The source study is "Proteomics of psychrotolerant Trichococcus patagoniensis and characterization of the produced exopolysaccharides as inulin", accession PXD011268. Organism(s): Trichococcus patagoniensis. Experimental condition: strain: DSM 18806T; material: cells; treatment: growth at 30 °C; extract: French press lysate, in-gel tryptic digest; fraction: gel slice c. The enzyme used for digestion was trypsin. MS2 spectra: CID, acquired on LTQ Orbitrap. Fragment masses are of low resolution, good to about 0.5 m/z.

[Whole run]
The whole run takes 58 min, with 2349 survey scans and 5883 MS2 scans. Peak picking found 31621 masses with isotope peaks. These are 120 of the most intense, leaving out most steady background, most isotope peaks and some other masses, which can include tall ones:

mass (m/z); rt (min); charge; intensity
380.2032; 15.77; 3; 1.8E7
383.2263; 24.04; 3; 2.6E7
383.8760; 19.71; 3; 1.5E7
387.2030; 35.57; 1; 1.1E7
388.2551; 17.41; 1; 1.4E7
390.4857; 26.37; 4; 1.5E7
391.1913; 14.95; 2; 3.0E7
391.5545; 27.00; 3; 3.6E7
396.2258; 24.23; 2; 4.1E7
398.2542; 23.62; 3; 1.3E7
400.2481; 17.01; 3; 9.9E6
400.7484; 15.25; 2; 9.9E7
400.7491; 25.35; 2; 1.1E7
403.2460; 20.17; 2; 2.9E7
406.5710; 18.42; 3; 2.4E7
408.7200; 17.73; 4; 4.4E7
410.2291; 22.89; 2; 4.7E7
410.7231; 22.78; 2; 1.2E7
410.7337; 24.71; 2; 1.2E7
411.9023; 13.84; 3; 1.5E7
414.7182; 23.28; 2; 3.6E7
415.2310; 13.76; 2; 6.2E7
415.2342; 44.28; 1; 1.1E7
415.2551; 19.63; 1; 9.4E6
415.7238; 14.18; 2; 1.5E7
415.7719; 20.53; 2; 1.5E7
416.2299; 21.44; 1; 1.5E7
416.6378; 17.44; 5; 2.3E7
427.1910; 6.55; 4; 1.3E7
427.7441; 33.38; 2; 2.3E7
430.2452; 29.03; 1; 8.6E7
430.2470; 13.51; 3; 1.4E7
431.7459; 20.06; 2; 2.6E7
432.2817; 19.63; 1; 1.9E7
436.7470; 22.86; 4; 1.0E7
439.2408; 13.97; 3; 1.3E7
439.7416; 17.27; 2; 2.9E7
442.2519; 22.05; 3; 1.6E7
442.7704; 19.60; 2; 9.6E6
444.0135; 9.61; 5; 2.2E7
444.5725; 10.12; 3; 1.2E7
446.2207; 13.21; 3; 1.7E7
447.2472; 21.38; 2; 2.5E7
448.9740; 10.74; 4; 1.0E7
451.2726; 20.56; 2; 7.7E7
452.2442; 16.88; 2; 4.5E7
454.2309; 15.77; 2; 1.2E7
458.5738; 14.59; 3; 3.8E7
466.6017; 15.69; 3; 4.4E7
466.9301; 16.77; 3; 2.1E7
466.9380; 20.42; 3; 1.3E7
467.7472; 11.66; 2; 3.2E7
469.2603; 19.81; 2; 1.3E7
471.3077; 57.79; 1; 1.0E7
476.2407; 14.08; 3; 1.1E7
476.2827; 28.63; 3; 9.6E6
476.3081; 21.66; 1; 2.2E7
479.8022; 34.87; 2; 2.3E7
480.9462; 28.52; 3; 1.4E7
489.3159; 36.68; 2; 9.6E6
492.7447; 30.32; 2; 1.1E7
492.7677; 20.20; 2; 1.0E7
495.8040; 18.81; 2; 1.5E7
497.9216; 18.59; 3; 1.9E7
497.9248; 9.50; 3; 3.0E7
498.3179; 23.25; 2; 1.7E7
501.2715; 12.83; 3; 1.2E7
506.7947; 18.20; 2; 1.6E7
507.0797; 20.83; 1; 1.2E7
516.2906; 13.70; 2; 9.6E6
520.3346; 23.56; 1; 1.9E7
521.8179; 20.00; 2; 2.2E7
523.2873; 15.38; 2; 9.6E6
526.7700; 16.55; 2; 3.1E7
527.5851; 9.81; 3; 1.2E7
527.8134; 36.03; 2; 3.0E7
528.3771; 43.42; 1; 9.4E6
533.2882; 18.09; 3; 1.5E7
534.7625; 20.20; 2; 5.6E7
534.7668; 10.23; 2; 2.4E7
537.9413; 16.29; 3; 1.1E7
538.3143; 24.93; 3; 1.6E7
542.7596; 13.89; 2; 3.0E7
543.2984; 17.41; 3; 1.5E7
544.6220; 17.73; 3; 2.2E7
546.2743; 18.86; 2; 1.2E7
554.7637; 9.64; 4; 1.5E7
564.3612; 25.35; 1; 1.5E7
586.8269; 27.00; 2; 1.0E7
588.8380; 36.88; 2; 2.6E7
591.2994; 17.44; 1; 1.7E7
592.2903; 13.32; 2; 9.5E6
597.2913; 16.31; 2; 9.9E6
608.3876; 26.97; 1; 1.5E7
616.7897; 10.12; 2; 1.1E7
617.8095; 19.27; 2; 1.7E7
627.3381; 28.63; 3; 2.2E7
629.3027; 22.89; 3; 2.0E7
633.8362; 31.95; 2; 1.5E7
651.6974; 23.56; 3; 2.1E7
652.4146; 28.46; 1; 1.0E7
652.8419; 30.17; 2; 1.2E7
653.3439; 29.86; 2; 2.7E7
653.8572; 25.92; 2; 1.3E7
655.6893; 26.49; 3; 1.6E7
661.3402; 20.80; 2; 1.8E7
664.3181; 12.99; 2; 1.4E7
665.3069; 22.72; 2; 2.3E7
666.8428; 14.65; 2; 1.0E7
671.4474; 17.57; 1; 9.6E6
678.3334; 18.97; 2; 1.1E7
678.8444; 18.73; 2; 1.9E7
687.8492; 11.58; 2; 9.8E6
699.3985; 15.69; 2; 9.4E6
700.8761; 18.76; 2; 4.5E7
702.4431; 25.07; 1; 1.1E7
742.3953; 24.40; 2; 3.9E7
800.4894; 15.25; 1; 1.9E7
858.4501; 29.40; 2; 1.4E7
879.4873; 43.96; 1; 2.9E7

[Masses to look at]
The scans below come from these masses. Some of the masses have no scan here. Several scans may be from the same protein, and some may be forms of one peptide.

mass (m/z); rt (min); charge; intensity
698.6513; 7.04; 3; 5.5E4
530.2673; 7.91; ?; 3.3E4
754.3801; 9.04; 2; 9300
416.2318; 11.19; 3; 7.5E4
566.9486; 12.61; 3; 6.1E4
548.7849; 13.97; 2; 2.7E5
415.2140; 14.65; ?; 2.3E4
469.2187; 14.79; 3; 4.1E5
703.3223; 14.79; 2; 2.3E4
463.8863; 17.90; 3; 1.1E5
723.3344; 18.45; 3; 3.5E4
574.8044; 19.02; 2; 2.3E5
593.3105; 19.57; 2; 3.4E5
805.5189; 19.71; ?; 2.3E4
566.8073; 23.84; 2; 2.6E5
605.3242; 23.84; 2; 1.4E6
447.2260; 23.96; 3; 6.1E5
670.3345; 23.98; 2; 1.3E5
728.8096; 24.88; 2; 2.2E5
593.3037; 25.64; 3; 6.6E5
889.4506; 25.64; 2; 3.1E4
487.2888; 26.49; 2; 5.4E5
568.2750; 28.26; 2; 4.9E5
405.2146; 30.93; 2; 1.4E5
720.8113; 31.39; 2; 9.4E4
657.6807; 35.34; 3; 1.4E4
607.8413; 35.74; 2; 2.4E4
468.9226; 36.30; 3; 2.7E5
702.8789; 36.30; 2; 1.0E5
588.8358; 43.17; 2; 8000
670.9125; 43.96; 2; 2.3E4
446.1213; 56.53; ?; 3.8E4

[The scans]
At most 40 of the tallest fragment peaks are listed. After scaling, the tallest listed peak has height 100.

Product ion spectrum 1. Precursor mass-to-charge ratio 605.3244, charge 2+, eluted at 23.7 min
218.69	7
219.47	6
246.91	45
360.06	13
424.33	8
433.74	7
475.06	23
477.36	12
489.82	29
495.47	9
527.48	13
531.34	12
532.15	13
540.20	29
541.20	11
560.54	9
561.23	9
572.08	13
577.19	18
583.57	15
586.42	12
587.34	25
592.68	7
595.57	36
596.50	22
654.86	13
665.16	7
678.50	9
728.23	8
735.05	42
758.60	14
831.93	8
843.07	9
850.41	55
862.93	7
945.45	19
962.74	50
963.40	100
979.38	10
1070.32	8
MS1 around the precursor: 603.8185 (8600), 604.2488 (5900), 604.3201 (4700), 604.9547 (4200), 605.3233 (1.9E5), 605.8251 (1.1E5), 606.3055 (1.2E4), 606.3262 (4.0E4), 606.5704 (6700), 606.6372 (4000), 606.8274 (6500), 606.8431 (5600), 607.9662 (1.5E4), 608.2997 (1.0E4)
Assigned peaks: 577.19 is y5, 678.50 is y6 +T, 735.05 is y7 +G, 850.41 is y8 +D, 963.40 is y9 +I, 246.91 is b2 +VF, 360.06 is b3 +I, 475.06 is b4 +D, 532.15 is b5 +G, 945.45 is y9-H2O
Best candidate: VFIDGTEVTTK - 0.99
From: Putative glutamine transport system ATP-binding protein (C8U37_11424, A0A2T5IHM0)

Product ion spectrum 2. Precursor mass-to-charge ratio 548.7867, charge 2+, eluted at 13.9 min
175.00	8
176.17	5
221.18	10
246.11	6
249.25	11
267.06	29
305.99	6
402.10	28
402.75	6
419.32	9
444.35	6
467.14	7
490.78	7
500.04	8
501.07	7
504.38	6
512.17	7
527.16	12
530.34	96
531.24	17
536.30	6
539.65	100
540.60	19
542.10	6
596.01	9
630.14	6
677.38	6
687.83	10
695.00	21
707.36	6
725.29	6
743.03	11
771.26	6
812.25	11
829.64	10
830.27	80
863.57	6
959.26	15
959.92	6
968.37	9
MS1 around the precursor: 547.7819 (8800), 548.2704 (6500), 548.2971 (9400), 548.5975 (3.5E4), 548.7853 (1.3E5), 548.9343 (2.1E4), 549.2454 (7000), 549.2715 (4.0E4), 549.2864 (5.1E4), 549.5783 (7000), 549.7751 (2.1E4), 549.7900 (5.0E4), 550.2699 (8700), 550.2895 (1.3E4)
Assigned peaks: 402.10 is y4, 630.14 is y6 +EV, 743.03 is y7 +L, 830.27 is y8 +S, 959.26 is y9 +E, 267.06 is b2 +HE, 467.14 is b4 +SL, 596.01 is b5 +E, 695.00 is b6 +V, 725.29 is y7-H2O, 812.25 is y8-H2O, 539.65 is precursor-H2O^2+
Best candidate: HESLEVPASK - 0.99
From: Small ribosomal subunit protein uS8 (rpsH, A0A2T5IPA9)

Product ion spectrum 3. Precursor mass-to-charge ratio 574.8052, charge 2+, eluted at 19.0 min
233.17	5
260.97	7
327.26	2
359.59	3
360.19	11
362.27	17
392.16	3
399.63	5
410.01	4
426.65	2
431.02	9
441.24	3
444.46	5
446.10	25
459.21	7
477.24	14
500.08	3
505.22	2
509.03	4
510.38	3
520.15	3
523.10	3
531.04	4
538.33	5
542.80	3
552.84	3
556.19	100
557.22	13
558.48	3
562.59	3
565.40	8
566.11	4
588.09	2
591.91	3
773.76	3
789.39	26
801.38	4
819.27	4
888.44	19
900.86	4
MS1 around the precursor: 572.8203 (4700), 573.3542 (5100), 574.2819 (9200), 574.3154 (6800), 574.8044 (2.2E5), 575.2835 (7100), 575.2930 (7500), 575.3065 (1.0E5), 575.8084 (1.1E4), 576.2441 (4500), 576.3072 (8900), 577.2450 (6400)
Assigned peaks: 362.27 is y4, 789.39 is y9, 888.44 is y10 +V, 260.97 is b2 +M(+15.99)L, 360.19 is b3 +V, 233.17 is a2, 446.10 is a5
Best candidate: M(+15.99)LVGGIEAGGTK - 0.90
From: Fructokinase (C8U37_1209, A0A2T5ID84)

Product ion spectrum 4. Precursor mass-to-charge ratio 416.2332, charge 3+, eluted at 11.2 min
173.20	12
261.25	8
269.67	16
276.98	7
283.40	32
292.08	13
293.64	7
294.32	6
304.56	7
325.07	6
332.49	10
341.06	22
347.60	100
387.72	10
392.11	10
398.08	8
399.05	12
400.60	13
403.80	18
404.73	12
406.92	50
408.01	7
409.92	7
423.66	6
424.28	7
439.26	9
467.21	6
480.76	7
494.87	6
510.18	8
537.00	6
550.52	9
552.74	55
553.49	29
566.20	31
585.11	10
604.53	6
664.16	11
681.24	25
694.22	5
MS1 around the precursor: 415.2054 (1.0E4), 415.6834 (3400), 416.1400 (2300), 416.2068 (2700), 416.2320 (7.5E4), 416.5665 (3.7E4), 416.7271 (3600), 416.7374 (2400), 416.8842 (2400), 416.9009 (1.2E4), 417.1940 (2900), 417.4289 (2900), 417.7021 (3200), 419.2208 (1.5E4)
Assigned peaks: 681.24 is y5, 341.06 is y5^2+, 439.26 is y7^2+ +PV, 510.18 is y9^2+ +AA, 467.21 is b5, 566.20 is b6 +V, 283.40 is b6^2+, 694.22 is b7 +Q, 347.60 is b7^2+
Best candidate: VKAAPVQYDQK - 0.99
From: Arginine biosynthesis bifunctional protein ArgJ (argJ, A0A2T5IIL9)

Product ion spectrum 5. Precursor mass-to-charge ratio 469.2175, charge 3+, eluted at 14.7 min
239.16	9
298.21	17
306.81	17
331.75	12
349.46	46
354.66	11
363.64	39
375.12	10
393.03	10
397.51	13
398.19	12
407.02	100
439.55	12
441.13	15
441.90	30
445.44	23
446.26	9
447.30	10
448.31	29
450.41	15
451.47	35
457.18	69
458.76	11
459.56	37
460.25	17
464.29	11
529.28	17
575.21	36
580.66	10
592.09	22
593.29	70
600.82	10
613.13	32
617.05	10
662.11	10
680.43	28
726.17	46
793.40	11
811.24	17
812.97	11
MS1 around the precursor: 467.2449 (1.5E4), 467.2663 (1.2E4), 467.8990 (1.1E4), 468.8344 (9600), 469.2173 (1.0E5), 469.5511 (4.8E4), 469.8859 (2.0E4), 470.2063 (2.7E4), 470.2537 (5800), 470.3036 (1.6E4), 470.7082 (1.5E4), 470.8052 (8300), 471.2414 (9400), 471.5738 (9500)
Assigned peaks: 349.46 is y3 +SSR, 464.29 is y4 +D, 593.29 is y5 +E, 680.43 is y6 +S, 793.40 is y7 +L, 397.51 is y7^2+, 239.16 is b2 +TH, 613.13 is b6, 363.64 is b7^2+ +L, 407.02 is b8^2+ +S, 529.28 is b10^2+ +ED, 447.30 is y4-NH3, 448.31 is b5-H2O, 298.21 is b6-H2O^2+
Best candidate: THGGIM(+15.99)LSEDSSR - 0.99
From: DeoR family transcriptional regulator (C8U37_11261, A0A2T5IJ15)

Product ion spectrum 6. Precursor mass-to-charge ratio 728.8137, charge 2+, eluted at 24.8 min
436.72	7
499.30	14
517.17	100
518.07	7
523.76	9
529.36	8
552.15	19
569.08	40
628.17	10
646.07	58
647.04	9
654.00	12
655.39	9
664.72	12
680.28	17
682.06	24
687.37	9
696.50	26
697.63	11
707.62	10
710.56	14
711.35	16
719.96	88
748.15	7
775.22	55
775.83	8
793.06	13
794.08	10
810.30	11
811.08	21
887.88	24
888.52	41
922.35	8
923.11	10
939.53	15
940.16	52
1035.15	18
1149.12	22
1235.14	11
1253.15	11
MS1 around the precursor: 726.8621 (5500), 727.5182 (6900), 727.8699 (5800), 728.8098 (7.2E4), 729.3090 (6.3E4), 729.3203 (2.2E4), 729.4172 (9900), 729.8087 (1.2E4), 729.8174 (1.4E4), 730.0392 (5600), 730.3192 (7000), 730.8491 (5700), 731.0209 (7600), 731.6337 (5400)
Assigned peaks: 517.17 is y5, 646.07 is y6 +E, 775.22 is y7 +E, 888.52 is y8 +L, 1035.15 is y9 +F, 1149.12 is y10 +N, 569.08 is b4, 682.06 is b5 +L, 811.08 is b6 +E, 940.16 is b7 +E, 1253.15 is b10 +PTD, 628.17 is y6-H2O, 552.15 is b4-NH3, 793.06 is b6-H2O, 923.11 is b7-NH3, 1235.14 is b10-H2O, 654.00 is a5, 719.96 is precursor-H2O^2+, 647.04 is y6 13C
Best candidate: C(+57.02)M(+15.99)NFLEEPTDGK - 0.99
From: Putative glutamine transport system ATP-binding protein (C8U37_11424, A0A2T5IHM0)

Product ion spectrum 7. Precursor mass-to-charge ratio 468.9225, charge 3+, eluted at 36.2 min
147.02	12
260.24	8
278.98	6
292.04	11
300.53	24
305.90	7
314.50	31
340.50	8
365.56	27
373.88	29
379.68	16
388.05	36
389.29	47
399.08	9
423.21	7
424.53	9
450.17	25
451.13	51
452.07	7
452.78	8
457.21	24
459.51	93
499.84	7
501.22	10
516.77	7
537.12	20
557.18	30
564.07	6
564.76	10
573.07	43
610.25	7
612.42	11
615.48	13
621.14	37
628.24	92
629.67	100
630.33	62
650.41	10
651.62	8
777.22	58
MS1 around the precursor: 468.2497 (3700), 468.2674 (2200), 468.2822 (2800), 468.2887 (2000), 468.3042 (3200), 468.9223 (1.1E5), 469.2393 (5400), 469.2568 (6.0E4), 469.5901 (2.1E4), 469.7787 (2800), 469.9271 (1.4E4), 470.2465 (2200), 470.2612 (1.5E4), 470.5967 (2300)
Assigned peaks: 147.02 is y1 +K, 260.24 is y2 +L, 501.22 is y4 +QL, 630.33 is y5 +E, 389.29 is y6^2+ +F, 424.53 is y7^2+ +A, 557.18 is b5, 278.98 is b5^2+, 628.24 is b6 +A, 314.50 is b6^2+, 388.05 is b7^2+ +F, 452.78 is b8^2+ +E, 516.77 is b9^2+ +Q, 573.07 is b10^2+ +L, 629.67 is b11^2+ +L, 610.25 is b6-H2O, 564.07 is b10-H2O^2+
Best candidate: KNAENAFEQLLK - 0.99
From: Glutamate 5-kinase (proB, A0A2T5IFU8)

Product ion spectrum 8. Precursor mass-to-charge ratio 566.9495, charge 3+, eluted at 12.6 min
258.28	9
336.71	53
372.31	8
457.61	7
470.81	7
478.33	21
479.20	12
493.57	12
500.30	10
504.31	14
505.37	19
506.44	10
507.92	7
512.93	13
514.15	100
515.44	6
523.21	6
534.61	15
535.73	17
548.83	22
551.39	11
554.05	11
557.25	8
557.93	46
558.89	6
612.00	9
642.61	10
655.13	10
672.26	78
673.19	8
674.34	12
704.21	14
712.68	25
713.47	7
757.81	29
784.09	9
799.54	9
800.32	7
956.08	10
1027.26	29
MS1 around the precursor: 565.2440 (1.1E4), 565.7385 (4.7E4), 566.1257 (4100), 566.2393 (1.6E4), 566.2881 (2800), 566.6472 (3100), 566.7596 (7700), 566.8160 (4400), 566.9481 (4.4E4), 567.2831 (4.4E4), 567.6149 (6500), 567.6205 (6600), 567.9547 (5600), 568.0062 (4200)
Assigned peaks: 504.31 is y4, 672.26 is y6 +PA, 336.71 is y6^2+, 372.31 is y7^2+ +A, 493.57 is y9^2+ +NE, 757.81 is y14^2+, 1027.26 is b10, 514.15 is b10^2+, 557.25 is y5-H2O, 505.37 is b10-H2O^2+, 673.19 is y6 13C
Best candidate: ALEEKAANEAPAAEER - 0.90
From: SSU ribosomal protein S1P (C8U37_10772, A0A2T5ILJ9)

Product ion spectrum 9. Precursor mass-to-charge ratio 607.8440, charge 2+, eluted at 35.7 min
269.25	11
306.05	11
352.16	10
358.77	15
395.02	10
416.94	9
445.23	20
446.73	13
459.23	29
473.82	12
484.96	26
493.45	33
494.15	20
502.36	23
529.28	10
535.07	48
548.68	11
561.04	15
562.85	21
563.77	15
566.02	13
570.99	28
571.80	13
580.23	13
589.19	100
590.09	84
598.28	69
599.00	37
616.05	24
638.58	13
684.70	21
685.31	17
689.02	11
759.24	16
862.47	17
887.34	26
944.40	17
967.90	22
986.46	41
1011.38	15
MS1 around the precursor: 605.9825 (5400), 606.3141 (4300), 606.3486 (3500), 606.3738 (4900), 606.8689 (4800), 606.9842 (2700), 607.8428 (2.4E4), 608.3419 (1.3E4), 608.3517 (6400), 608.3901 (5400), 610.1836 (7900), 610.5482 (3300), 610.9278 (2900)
Assigned peaks: 502.36 is y5, 616.05 is y6 +N, 887.34 is y9 +GTL, 986.46 is y10 +V, 493.45 is y10^2+, 1011.38 is b10, 599.00 is precursor-H2O^2+
Best candidate: DIVGTLNQLGGK - 0.90
From: Acetylglutamate kinase (argB, A0A2T5IIK5)

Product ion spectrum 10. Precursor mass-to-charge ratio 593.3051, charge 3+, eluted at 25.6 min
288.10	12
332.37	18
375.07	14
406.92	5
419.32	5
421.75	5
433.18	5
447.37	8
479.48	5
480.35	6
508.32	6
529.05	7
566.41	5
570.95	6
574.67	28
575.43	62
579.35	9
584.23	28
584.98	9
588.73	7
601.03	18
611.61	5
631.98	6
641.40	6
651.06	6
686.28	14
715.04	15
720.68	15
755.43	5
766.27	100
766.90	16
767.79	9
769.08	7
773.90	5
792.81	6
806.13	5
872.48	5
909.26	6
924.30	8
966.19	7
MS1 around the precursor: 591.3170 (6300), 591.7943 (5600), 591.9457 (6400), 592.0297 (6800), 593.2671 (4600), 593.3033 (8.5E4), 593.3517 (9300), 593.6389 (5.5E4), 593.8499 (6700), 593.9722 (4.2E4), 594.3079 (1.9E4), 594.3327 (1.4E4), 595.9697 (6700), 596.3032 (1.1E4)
Assigned peaks: 651.06 is y11^2+, 686.28 is y12^2+ +A, 766.27 is y13^2+ +C(+57.02), 375.07 is b7^2+, 641.40 is y5-H2O, 755.43 is y6-H2O
Best candidate: FVC(+57.02)AVGNEKNELLER - 0.90
From: Fructokinase (C8U37_1209, A0A2T5ID84)

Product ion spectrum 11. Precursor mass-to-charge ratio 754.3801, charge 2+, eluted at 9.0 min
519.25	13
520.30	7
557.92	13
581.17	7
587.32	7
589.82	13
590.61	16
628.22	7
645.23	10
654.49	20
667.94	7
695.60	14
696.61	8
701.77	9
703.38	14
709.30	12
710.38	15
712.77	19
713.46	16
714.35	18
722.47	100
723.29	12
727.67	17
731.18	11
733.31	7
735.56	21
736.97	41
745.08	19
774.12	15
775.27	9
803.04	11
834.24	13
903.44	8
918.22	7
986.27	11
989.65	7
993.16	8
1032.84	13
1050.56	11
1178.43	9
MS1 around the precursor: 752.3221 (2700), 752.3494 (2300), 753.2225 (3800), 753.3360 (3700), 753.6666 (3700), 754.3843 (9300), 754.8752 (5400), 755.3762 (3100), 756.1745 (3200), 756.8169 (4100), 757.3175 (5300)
Assigned peaks: 519.25 is y6, 703.38 is y8 +LA, 1050.56 is y11 +EM(+15.99)A, 1178.43 is y12 +K, 589.82 is y12^2+, 654.49 is y13^2+ +E, 587.32 is b5, 918.22 is b8 +M(+15.99)AL, 989.65 is b9 +A, 903.44 is y10-H2O
Best candidate: VTEKEM(+15.99)ALAGGNGSK - 0.99
From: Glutamate 5-kinase (proB, A0A2T5IFU8)

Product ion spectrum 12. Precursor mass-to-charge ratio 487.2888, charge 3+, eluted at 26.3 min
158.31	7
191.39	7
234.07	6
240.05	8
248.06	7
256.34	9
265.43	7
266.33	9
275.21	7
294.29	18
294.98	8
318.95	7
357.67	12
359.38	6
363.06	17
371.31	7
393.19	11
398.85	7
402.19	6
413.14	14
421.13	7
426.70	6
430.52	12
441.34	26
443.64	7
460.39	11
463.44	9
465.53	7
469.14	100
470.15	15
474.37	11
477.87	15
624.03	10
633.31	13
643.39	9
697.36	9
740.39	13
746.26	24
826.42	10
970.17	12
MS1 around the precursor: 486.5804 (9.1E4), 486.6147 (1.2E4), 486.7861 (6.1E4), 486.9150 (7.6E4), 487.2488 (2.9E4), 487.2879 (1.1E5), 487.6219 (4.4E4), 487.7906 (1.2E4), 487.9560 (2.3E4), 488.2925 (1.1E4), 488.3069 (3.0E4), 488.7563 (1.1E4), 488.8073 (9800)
Assigned peaks: nothing assigned
Best candidate: unidentified

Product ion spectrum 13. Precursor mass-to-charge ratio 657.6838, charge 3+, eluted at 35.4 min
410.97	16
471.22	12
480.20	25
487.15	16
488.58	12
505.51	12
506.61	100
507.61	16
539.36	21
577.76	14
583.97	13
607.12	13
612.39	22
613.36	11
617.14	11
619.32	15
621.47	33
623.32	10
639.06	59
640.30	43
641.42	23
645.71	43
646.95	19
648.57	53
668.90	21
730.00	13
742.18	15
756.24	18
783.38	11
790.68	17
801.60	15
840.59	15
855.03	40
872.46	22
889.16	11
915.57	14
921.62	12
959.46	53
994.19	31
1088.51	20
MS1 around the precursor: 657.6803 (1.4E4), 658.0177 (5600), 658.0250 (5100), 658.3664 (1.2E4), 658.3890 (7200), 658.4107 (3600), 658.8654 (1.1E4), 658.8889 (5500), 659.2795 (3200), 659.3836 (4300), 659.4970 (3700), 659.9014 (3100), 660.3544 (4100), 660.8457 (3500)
Assigned peaks: 488.58 is y4, 617.14 is y5 +E, 915.57 is y8 +GQI, 506.61 is y9^2+ +P, 607.12 is y11^2+ +LS, 790.68 is y14^2+ +NRP, 855.03 is y15^2+ +E, 872.46 is b7, 959.46 is b8 +S, 480.20 is b8^2+, 621.47 is b11^2+ +PGQ, 612.39 is b11-H2O^2+, 668.90 is b12-H2O^2+, 471.22 is y4-NH3 or b8-H2O^2+, 840.59 is b15-H2O^2+ or y7-H2O
Best candidate: DFENRPLSPGQIETIVR - 0.99
From: FMN reductase (NADPH) (C8U37_1156, A0A2T5IGL7)

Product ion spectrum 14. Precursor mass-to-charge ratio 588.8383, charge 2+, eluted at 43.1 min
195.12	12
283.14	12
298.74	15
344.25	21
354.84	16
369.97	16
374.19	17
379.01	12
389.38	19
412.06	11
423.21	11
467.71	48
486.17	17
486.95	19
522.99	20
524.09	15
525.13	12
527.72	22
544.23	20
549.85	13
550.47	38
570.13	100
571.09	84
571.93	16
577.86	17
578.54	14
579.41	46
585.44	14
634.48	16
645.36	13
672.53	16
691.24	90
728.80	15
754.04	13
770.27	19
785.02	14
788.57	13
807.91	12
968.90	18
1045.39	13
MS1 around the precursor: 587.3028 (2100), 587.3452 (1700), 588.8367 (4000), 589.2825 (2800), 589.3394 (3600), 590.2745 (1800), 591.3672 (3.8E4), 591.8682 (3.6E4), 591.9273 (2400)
Assigned peaks: 374.19 is y3 +NLK, 634.48 is y5 +FL, 691.24 is y6 +G, 486.17 is b5, 579.41 is precursor-H2O^2+
Best candidate: EATALGFLNLK - 0.99
From: Phosphoserine aminotransferase (serC, A0A2T5IN74)

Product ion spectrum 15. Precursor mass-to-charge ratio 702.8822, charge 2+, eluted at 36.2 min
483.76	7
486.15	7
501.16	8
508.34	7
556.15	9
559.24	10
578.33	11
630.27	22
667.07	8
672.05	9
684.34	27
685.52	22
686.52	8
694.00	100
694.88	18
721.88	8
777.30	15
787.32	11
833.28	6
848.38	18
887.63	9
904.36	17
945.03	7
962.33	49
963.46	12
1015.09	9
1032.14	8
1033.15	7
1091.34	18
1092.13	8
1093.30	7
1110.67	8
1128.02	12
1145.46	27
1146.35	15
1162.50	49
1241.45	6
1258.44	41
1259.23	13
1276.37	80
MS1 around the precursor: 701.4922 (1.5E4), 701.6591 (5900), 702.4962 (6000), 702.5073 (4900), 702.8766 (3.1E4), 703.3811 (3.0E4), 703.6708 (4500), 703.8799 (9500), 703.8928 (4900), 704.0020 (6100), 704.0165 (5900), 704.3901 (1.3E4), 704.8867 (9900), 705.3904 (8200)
Assigned peaks: 501.16 is y4, 630.27 is y5 +E, 777.30 is y6 +F, 848.38 is y7 +A, 962.33 is y8 +N, 1091.34 is y9 +E, 1162.50 is y10 +A, 1276.37 is y11 +N, 904.36 is b8, 1145.46 is b10 +QL, 1258.44 is b11 +L, 1241.45 is b11-NH3, 694.00 is precursor-H2O^2+, 963.46 is y8 13C, 1146.35 is b10 13C
Best candidate: KNAENAFEQLLK - 0.99
From: Glutamate 5-kinase (proB, A0A2T5IFU8)

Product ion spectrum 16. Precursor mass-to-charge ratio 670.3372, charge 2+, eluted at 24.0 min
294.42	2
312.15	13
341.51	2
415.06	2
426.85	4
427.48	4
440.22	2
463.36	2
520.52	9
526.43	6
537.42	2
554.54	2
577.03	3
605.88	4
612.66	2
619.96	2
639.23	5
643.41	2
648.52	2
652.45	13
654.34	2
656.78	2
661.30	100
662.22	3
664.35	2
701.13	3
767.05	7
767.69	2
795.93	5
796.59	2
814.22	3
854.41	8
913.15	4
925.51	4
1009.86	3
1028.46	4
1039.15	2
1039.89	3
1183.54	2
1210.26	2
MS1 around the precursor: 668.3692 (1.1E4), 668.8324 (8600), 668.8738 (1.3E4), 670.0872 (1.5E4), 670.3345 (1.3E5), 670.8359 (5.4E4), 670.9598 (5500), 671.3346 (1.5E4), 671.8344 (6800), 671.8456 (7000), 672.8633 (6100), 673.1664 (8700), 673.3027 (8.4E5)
Assigned peaks: 312.15 is y2 +HR, 526.43 is y4 +VD, 639.23 is y5 +L, 854.41 is y7 +SQ, 925.51 is y8 +A, 463.36 is y8^2+, 520.52 is y9^2+ +D, 605.88 is y11^2+ +GI, 701.13 is b7, 814.22 is b8 +L, 1028.46 is b10 +VD, 661.30 is precursor-H2O^2+
Best candidate: EGIDASQLVDHR - 0.99
From: Phosphate-binding protein (C8U37_106148, A0A2T5IMM3)

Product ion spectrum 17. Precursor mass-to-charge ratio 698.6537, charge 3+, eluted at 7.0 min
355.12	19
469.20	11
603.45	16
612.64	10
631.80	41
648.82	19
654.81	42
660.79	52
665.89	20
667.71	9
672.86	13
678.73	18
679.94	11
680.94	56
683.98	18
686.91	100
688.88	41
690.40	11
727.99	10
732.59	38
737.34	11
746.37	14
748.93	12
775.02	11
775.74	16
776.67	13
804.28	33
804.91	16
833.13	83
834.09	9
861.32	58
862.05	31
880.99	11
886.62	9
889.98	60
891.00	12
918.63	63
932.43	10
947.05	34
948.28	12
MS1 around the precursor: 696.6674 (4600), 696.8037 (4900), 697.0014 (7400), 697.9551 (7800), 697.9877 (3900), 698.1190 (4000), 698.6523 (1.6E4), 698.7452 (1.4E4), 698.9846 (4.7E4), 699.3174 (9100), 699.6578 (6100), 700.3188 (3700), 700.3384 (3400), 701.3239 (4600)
Assigned peaks: nothing assigned
Best candidate: no confident match

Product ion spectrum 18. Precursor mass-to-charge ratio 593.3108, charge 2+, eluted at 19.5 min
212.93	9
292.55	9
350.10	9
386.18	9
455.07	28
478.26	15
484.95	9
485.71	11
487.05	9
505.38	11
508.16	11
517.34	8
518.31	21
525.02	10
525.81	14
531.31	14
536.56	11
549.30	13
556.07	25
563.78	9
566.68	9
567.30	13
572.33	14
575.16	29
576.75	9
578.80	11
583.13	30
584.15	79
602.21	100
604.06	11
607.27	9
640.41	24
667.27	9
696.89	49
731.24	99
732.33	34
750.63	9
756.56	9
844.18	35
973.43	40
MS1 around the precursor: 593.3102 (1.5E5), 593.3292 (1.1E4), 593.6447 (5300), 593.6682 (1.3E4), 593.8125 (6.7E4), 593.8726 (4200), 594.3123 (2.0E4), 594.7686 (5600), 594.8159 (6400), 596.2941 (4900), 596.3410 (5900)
Assigned peaks: 505.38 is y4, 602.21 is y5 +P, 731.24 is y6 +E, 844.18 is y7 +L, 973.43 is y8 +E, 212.93 is b2 +IV, 455.07 is b4 +EL, 487.05 is y4-H2O or y8^2+, 732.33 is y6 13C
Best candidate: IVELEPSENR - 0.99
From: SSU ribosomal protein S1P (C8U37_10772, A0A2T5ILJ9)

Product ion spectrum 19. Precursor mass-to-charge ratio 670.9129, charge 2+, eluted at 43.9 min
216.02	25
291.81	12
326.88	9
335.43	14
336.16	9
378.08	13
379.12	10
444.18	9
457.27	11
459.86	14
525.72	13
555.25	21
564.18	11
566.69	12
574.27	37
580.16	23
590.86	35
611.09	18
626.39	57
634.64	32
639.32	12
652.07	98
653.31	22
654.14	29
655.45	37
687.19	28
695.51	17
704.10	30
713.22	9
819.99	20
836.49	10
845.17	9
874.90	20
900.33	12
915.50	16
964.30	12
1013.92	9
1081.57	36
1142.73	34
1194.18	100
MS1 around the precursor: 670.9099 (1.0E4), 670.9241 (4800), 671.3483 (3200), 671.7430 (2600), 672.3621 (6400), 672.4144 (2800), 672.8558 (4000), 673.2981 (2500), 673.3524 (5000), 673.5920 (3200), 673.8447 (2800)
Assigned peaks: 574.27 is y5, 687.19 is y6 +L, 900.33 is y8 +NV, 1142.73 is y10 +EL, 555.25 is b5, 654.14 is b6 +V, 1081.57 is b10, 836.49 is b8-H2O
Best candidate: VVELNVLSQVIK - 0.99
From: Cell fate regulator YaaT (PSP1 superfamily) (C8U37_11617, A0A2T5IFQ9)

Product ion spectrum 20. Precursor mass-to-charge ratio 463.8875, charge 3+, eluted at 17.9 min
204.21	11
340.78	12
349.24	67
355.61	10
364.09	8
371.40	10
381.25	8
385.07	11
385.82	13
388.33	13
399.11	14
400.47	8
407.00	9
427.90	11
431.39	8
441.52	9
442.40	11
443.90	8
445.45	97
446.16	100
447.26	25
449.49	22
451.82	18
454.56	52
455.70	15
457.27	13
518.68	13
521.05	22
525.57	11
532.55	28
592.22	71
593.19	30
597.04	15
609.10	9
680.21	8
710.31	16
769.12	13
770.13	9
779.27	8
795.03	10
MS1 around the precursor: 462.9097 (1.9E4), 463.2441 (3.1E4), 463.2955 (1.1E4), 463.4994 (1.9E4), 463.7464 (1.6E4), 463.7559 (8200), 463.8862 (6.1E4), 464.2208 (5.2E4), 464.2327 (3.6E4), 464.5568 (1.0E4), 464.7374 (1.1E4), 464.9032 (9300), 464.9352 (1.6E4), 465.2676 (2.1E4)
Relative to scan 5, the neutral mass is about 15.99 Da lighter. Recurring here: scan 5's y3 and y6. Shifted by that mass, divided by the ion's charge: that scan's b7^2+ to 355.61, b8^2+ to 399.11, b10^2+ to 521.05.
Assigned peaks: 349.24 is y3 +SSR, 680.21 is y6 +SED, 340.78 is y6^2+, 710.31 is b7, 355.61 is b7^2+, 399.11 is b8^2+ +S, 521.05 is b10^2+ +ED, 446.16 is y4-H2O, 779.27 is b8-H2O, 447.26 is y4-H2O 13C
Best candidate: THGGIMLSEDSSR - 0.90
From: DeoR family transcriptional regulator (C8U37_11261, A0A2T5IJ15)

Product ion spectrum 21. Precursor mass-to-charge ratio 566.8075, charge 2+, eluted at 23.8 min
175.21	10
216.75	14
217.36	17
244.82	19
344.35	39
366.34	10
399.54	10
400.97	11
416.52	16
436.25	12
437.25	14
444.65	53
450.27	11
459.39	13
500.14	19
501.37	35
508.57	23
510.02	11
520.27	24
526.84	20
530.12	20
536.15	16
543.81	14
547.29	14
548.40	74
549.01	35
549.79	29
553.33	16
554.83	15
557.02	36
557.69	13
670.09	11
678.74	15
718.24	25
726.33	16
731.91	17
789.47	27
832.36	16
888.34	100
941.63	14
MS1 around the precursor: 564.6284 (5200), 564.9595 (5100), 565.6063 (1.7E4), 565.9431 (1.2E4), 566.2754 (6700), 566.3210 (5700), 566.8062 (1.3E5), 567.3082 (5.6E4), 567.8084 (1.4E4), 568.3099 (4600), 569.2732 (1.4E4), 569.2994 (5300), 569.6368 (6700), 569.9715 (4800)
Compared with scan 3, the neutral mass is about 16.00 Da lighter. The peaks in common include that scan's y9 and y10. Moved by the same mass: that scan's b2 to 244.82, b3 to 344.35.
Assigned peaks: 789.47 is y9, 888.34 is y10 +V, 444.65 is y10^2+, 501.37 is y11^2+ +L, 244.82 is b2 +ML, 344.35 is b3 +V, 400.97 is b4 +G, 553.33 is b6-H2O, 557.69 is precursor-H2O^2+
Best candidate: MLVGGIEAGGTK - 0.90
From: Fructokinase (C8U37_1209, A0A2T5ID84)

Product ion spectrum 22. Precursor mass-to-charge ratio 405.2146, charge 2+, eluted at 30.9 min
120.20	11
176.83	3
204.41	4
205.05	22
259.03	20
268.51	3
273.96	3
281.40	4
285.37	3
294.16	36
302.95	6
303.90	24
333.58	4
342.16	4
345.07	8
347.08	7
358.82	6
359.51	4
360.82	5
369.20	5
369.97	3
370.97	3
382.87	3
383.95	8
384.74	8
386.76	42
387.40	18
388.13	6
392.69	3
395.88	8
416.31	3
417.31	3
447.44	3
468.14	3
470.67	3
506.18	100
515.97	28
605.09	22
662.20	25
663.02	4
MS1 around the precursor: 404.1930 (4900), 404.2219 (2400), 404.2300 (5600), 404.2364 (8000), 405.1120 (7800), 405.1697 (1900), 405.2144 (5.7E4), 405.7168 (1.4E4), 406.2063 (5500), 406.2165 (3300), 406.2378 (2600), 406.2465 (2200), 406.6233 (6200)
Assigned peaks: 294.16 is y2 +FK, 506.18 is y4 +PD, 605.09 is y5 +V, 662.20 is y6 +G, 205.05 is b2 +FG, 303.90 is b3 +V, 515.97 is b5 +PD, 176.83 is a2
Best candidate: FGVPDFK - 0.99
From: NCS2 family nucleobase:cation symporter-2 (C8U37_1198, A0A2T5IDS2)

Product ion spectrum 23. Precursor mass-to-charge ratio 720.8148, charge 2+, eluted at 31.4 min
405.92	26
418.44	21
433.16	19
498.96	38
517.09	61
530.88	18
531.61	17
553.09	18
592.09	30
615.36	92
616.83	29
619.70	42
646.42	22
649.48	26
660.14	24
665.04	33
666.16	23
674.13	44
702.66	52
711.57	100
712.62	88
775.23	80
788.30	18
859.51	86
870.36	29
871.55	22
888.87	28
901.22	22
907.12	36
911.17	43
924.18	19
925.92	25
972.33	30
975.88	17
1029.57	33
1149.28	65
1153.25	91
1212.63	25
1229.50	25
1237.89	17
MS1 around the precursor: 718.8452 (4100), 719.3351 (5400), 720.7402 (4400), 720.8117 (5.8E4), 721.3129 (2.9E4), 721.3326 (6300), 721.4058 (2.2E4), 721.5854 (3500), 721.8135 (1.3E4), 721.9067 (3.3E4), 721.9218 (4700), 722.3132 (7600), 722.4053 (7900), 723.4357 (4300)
Against scan 6, the neutral mass is about 16.00 Da lighter. The peaks in common include that scan's y5, y7 and y10. Moved by the same mass: that scan's b4 to 553.09, b7 to 924.18.
Assigned peaks: 517.09 is y5, 775.23 is y7 +EE, 1149.28 is y10 +NFL, 405.92 is b3 +C(+57.02)MN, 553.09 is b4 +F, 924.18 is b7 +LEE, 870.36 is y8-H2O, 711.57 is precursor-H2O^2+
Best candidate: C(+57.02)MNFLEEPTDGK - 0.99
From: Putative glutamine transport system ATP-binding protein (C8U37_11424, A0A2T5IHM0)

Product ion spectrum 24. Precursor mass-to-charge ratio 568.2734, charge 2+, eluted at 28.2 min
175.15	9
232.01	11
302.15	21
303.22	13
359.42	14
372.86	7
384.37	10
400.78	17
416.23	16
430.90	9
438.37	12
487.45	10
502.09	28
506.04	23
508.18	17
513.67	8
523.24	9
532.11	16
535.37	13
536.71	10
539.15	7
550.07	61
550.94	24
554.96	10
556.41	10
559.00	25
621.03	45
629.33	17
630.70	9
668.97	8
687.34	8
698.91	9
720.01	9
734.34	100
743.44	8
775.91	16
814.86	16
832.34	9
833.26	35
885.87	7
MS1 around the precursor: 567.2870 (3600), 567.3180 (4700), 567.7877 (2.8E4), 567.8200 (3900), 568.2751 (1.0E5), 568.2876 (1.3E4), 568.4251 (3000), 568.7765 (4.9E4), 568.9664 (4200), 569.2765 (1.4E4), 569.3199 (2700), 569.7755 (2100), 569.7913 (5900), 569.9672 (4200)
Assigned peaks: 175.15 is y1 +R, 232.01 is y2 +G, 416.23 is y4 +LA, 487.45 is y5 +A, 687.34 is y7 +AE, 833.26 is b8, 502.09 is b5-H2O
Best candidate: EGFDAEALAGR - 0.99
From: Uncharacterized protein YutD (C8U37_112110, A0A2T5IJ31)

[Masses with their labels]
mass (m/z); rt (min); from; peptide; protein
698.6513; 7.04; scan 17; unassigned; -
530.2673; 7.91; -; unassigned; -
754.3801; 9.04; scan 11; VTEKEM(+15.99)ALAGGNGSK; proB
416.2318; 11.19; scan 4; VKAAPVQYDQK; argJ
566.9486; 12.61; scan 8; ALEEKAANEAPAAEER; SSU ribosomal protein S1P (A0A2T5ILJ9)
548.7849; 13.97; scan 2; HESLEVPASK; rpsH
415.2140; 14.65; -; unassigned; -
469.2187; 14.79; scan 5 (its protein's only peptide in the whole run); THGGIM(+15.99)LSEDSSR; DeoR family transcriptional regulator (A0A2T5IJ15) (rests on one peptide)
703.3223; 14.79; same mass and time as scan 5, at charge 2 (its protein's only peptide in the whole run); THGGIM(+15.99)LSEDSSR; DeoR family transcriptional regulator (A0A2T5IJ15) (rests on one peptide)
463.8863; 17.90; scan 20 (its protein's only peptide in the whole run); THGGIMLSEDSSR; DeoR family transcriptional regulator (A0A2T5IJ15) (rests on one peptide)
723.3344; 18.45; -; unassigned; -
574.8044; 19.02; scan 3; M(+15.99)LVGGIEAGGTK; Fructokinase (A0A2T5ID84)
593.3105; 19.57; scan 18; IVELEPSENR; SSU ribosomal protein S1P (A0A2T5ILJ9)
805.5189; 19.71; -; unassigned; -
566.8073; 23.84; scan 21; MLVGGIEAGGTK; Fructokinase (A0A2T5ID84)
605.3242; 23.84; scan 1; VFIDGTEVTTK; Putative glutamine transport system ATP-binding protein (A0A2T5IHM0)
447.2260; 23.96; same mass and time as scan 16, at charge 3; EGIDASQLVDHR; Phosphate-binding protein (A0A2T5IMM3)
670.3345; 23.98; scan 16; EGIDASQLVDHR; Phosphate-binding protein (A0A2T5IMM3)
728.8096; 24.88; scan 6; C(+57.02)M(+15.99)NFLEEPTDGK; Putative glutamine transport system ATP-binding protein (A0A2T5IHM0)
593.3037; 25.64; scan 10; FVC(+57.02)AVGNEKNELLER; Fructokinase (A0A2T5ID84)
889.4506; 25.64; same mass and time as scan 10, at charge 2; FVC(+57.02)AVGNEKNELLER; Fructokinase (A0A2T5ID84)
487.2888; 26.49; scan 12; unassigned; -
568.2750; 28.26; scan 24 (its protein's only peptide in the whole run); EGFDAEALAGR; Uncharacterized protein YutD (A0A2T5IJ31) (rests on one peptide)
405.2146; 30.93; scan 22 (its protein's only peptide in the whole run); FGVPDFK; NCS2 family nucleobase:cation symporter-2 (A0A2T5IDS2) (rests on one peptide)
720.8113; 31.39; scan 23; C(+57.02)MNFLEEPTDGK; Putative glutamine transport system ATP-binding protein (A0A2T5IHM0)
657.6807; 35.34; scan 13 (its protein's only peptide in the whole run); DFENRPLSPGQIETIVR; FMN reductase (NADPH) (A0A2T5IGL7) (rests on one peptide)
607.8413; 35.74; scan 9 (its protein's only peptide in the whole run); DIVGTLNQLGGK; argB (rests on one peptide)
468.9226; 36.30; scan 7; KNAENAFEQLLK; proB
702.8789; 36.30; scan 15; KNAENAFEQLLK; proB
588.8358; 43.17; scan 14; EATALGFLNLK; serC
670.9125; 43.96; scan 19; VVELNVLSQVIK; Cell fate regulator YaaT (PSP1 superfamily) (A0A2T5IFQ9)
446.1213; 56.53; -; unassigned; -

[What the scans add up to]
- Scans 1, 6 and 23: 2 peptides of Putative glutamine transport system ATP-binding protein (C8U37_11424, A0A2T5IHM0). These scans cover residues 46-68 of its 240 residues.
- Scans 3, 10 and 21: 2 peptides of Fructokinase (C8U37_1209, A0A2T5ID84). These scans cover residues 1-27 of its 286 residues.
- Scans 7, 11 and 15: 2 peptides of Glutamate 5-kinase (proB, A0A2T5IFU8). These scans cover residues 122-133 and 205-219 of its 271 residues.
- Scans 8 and 18: 2 peptides of SSU ribosomal protein S1P (C8U37_10772, A0A2T5ILJ9). These scans cover residues 175-184 and 366-381 of its 420 residues.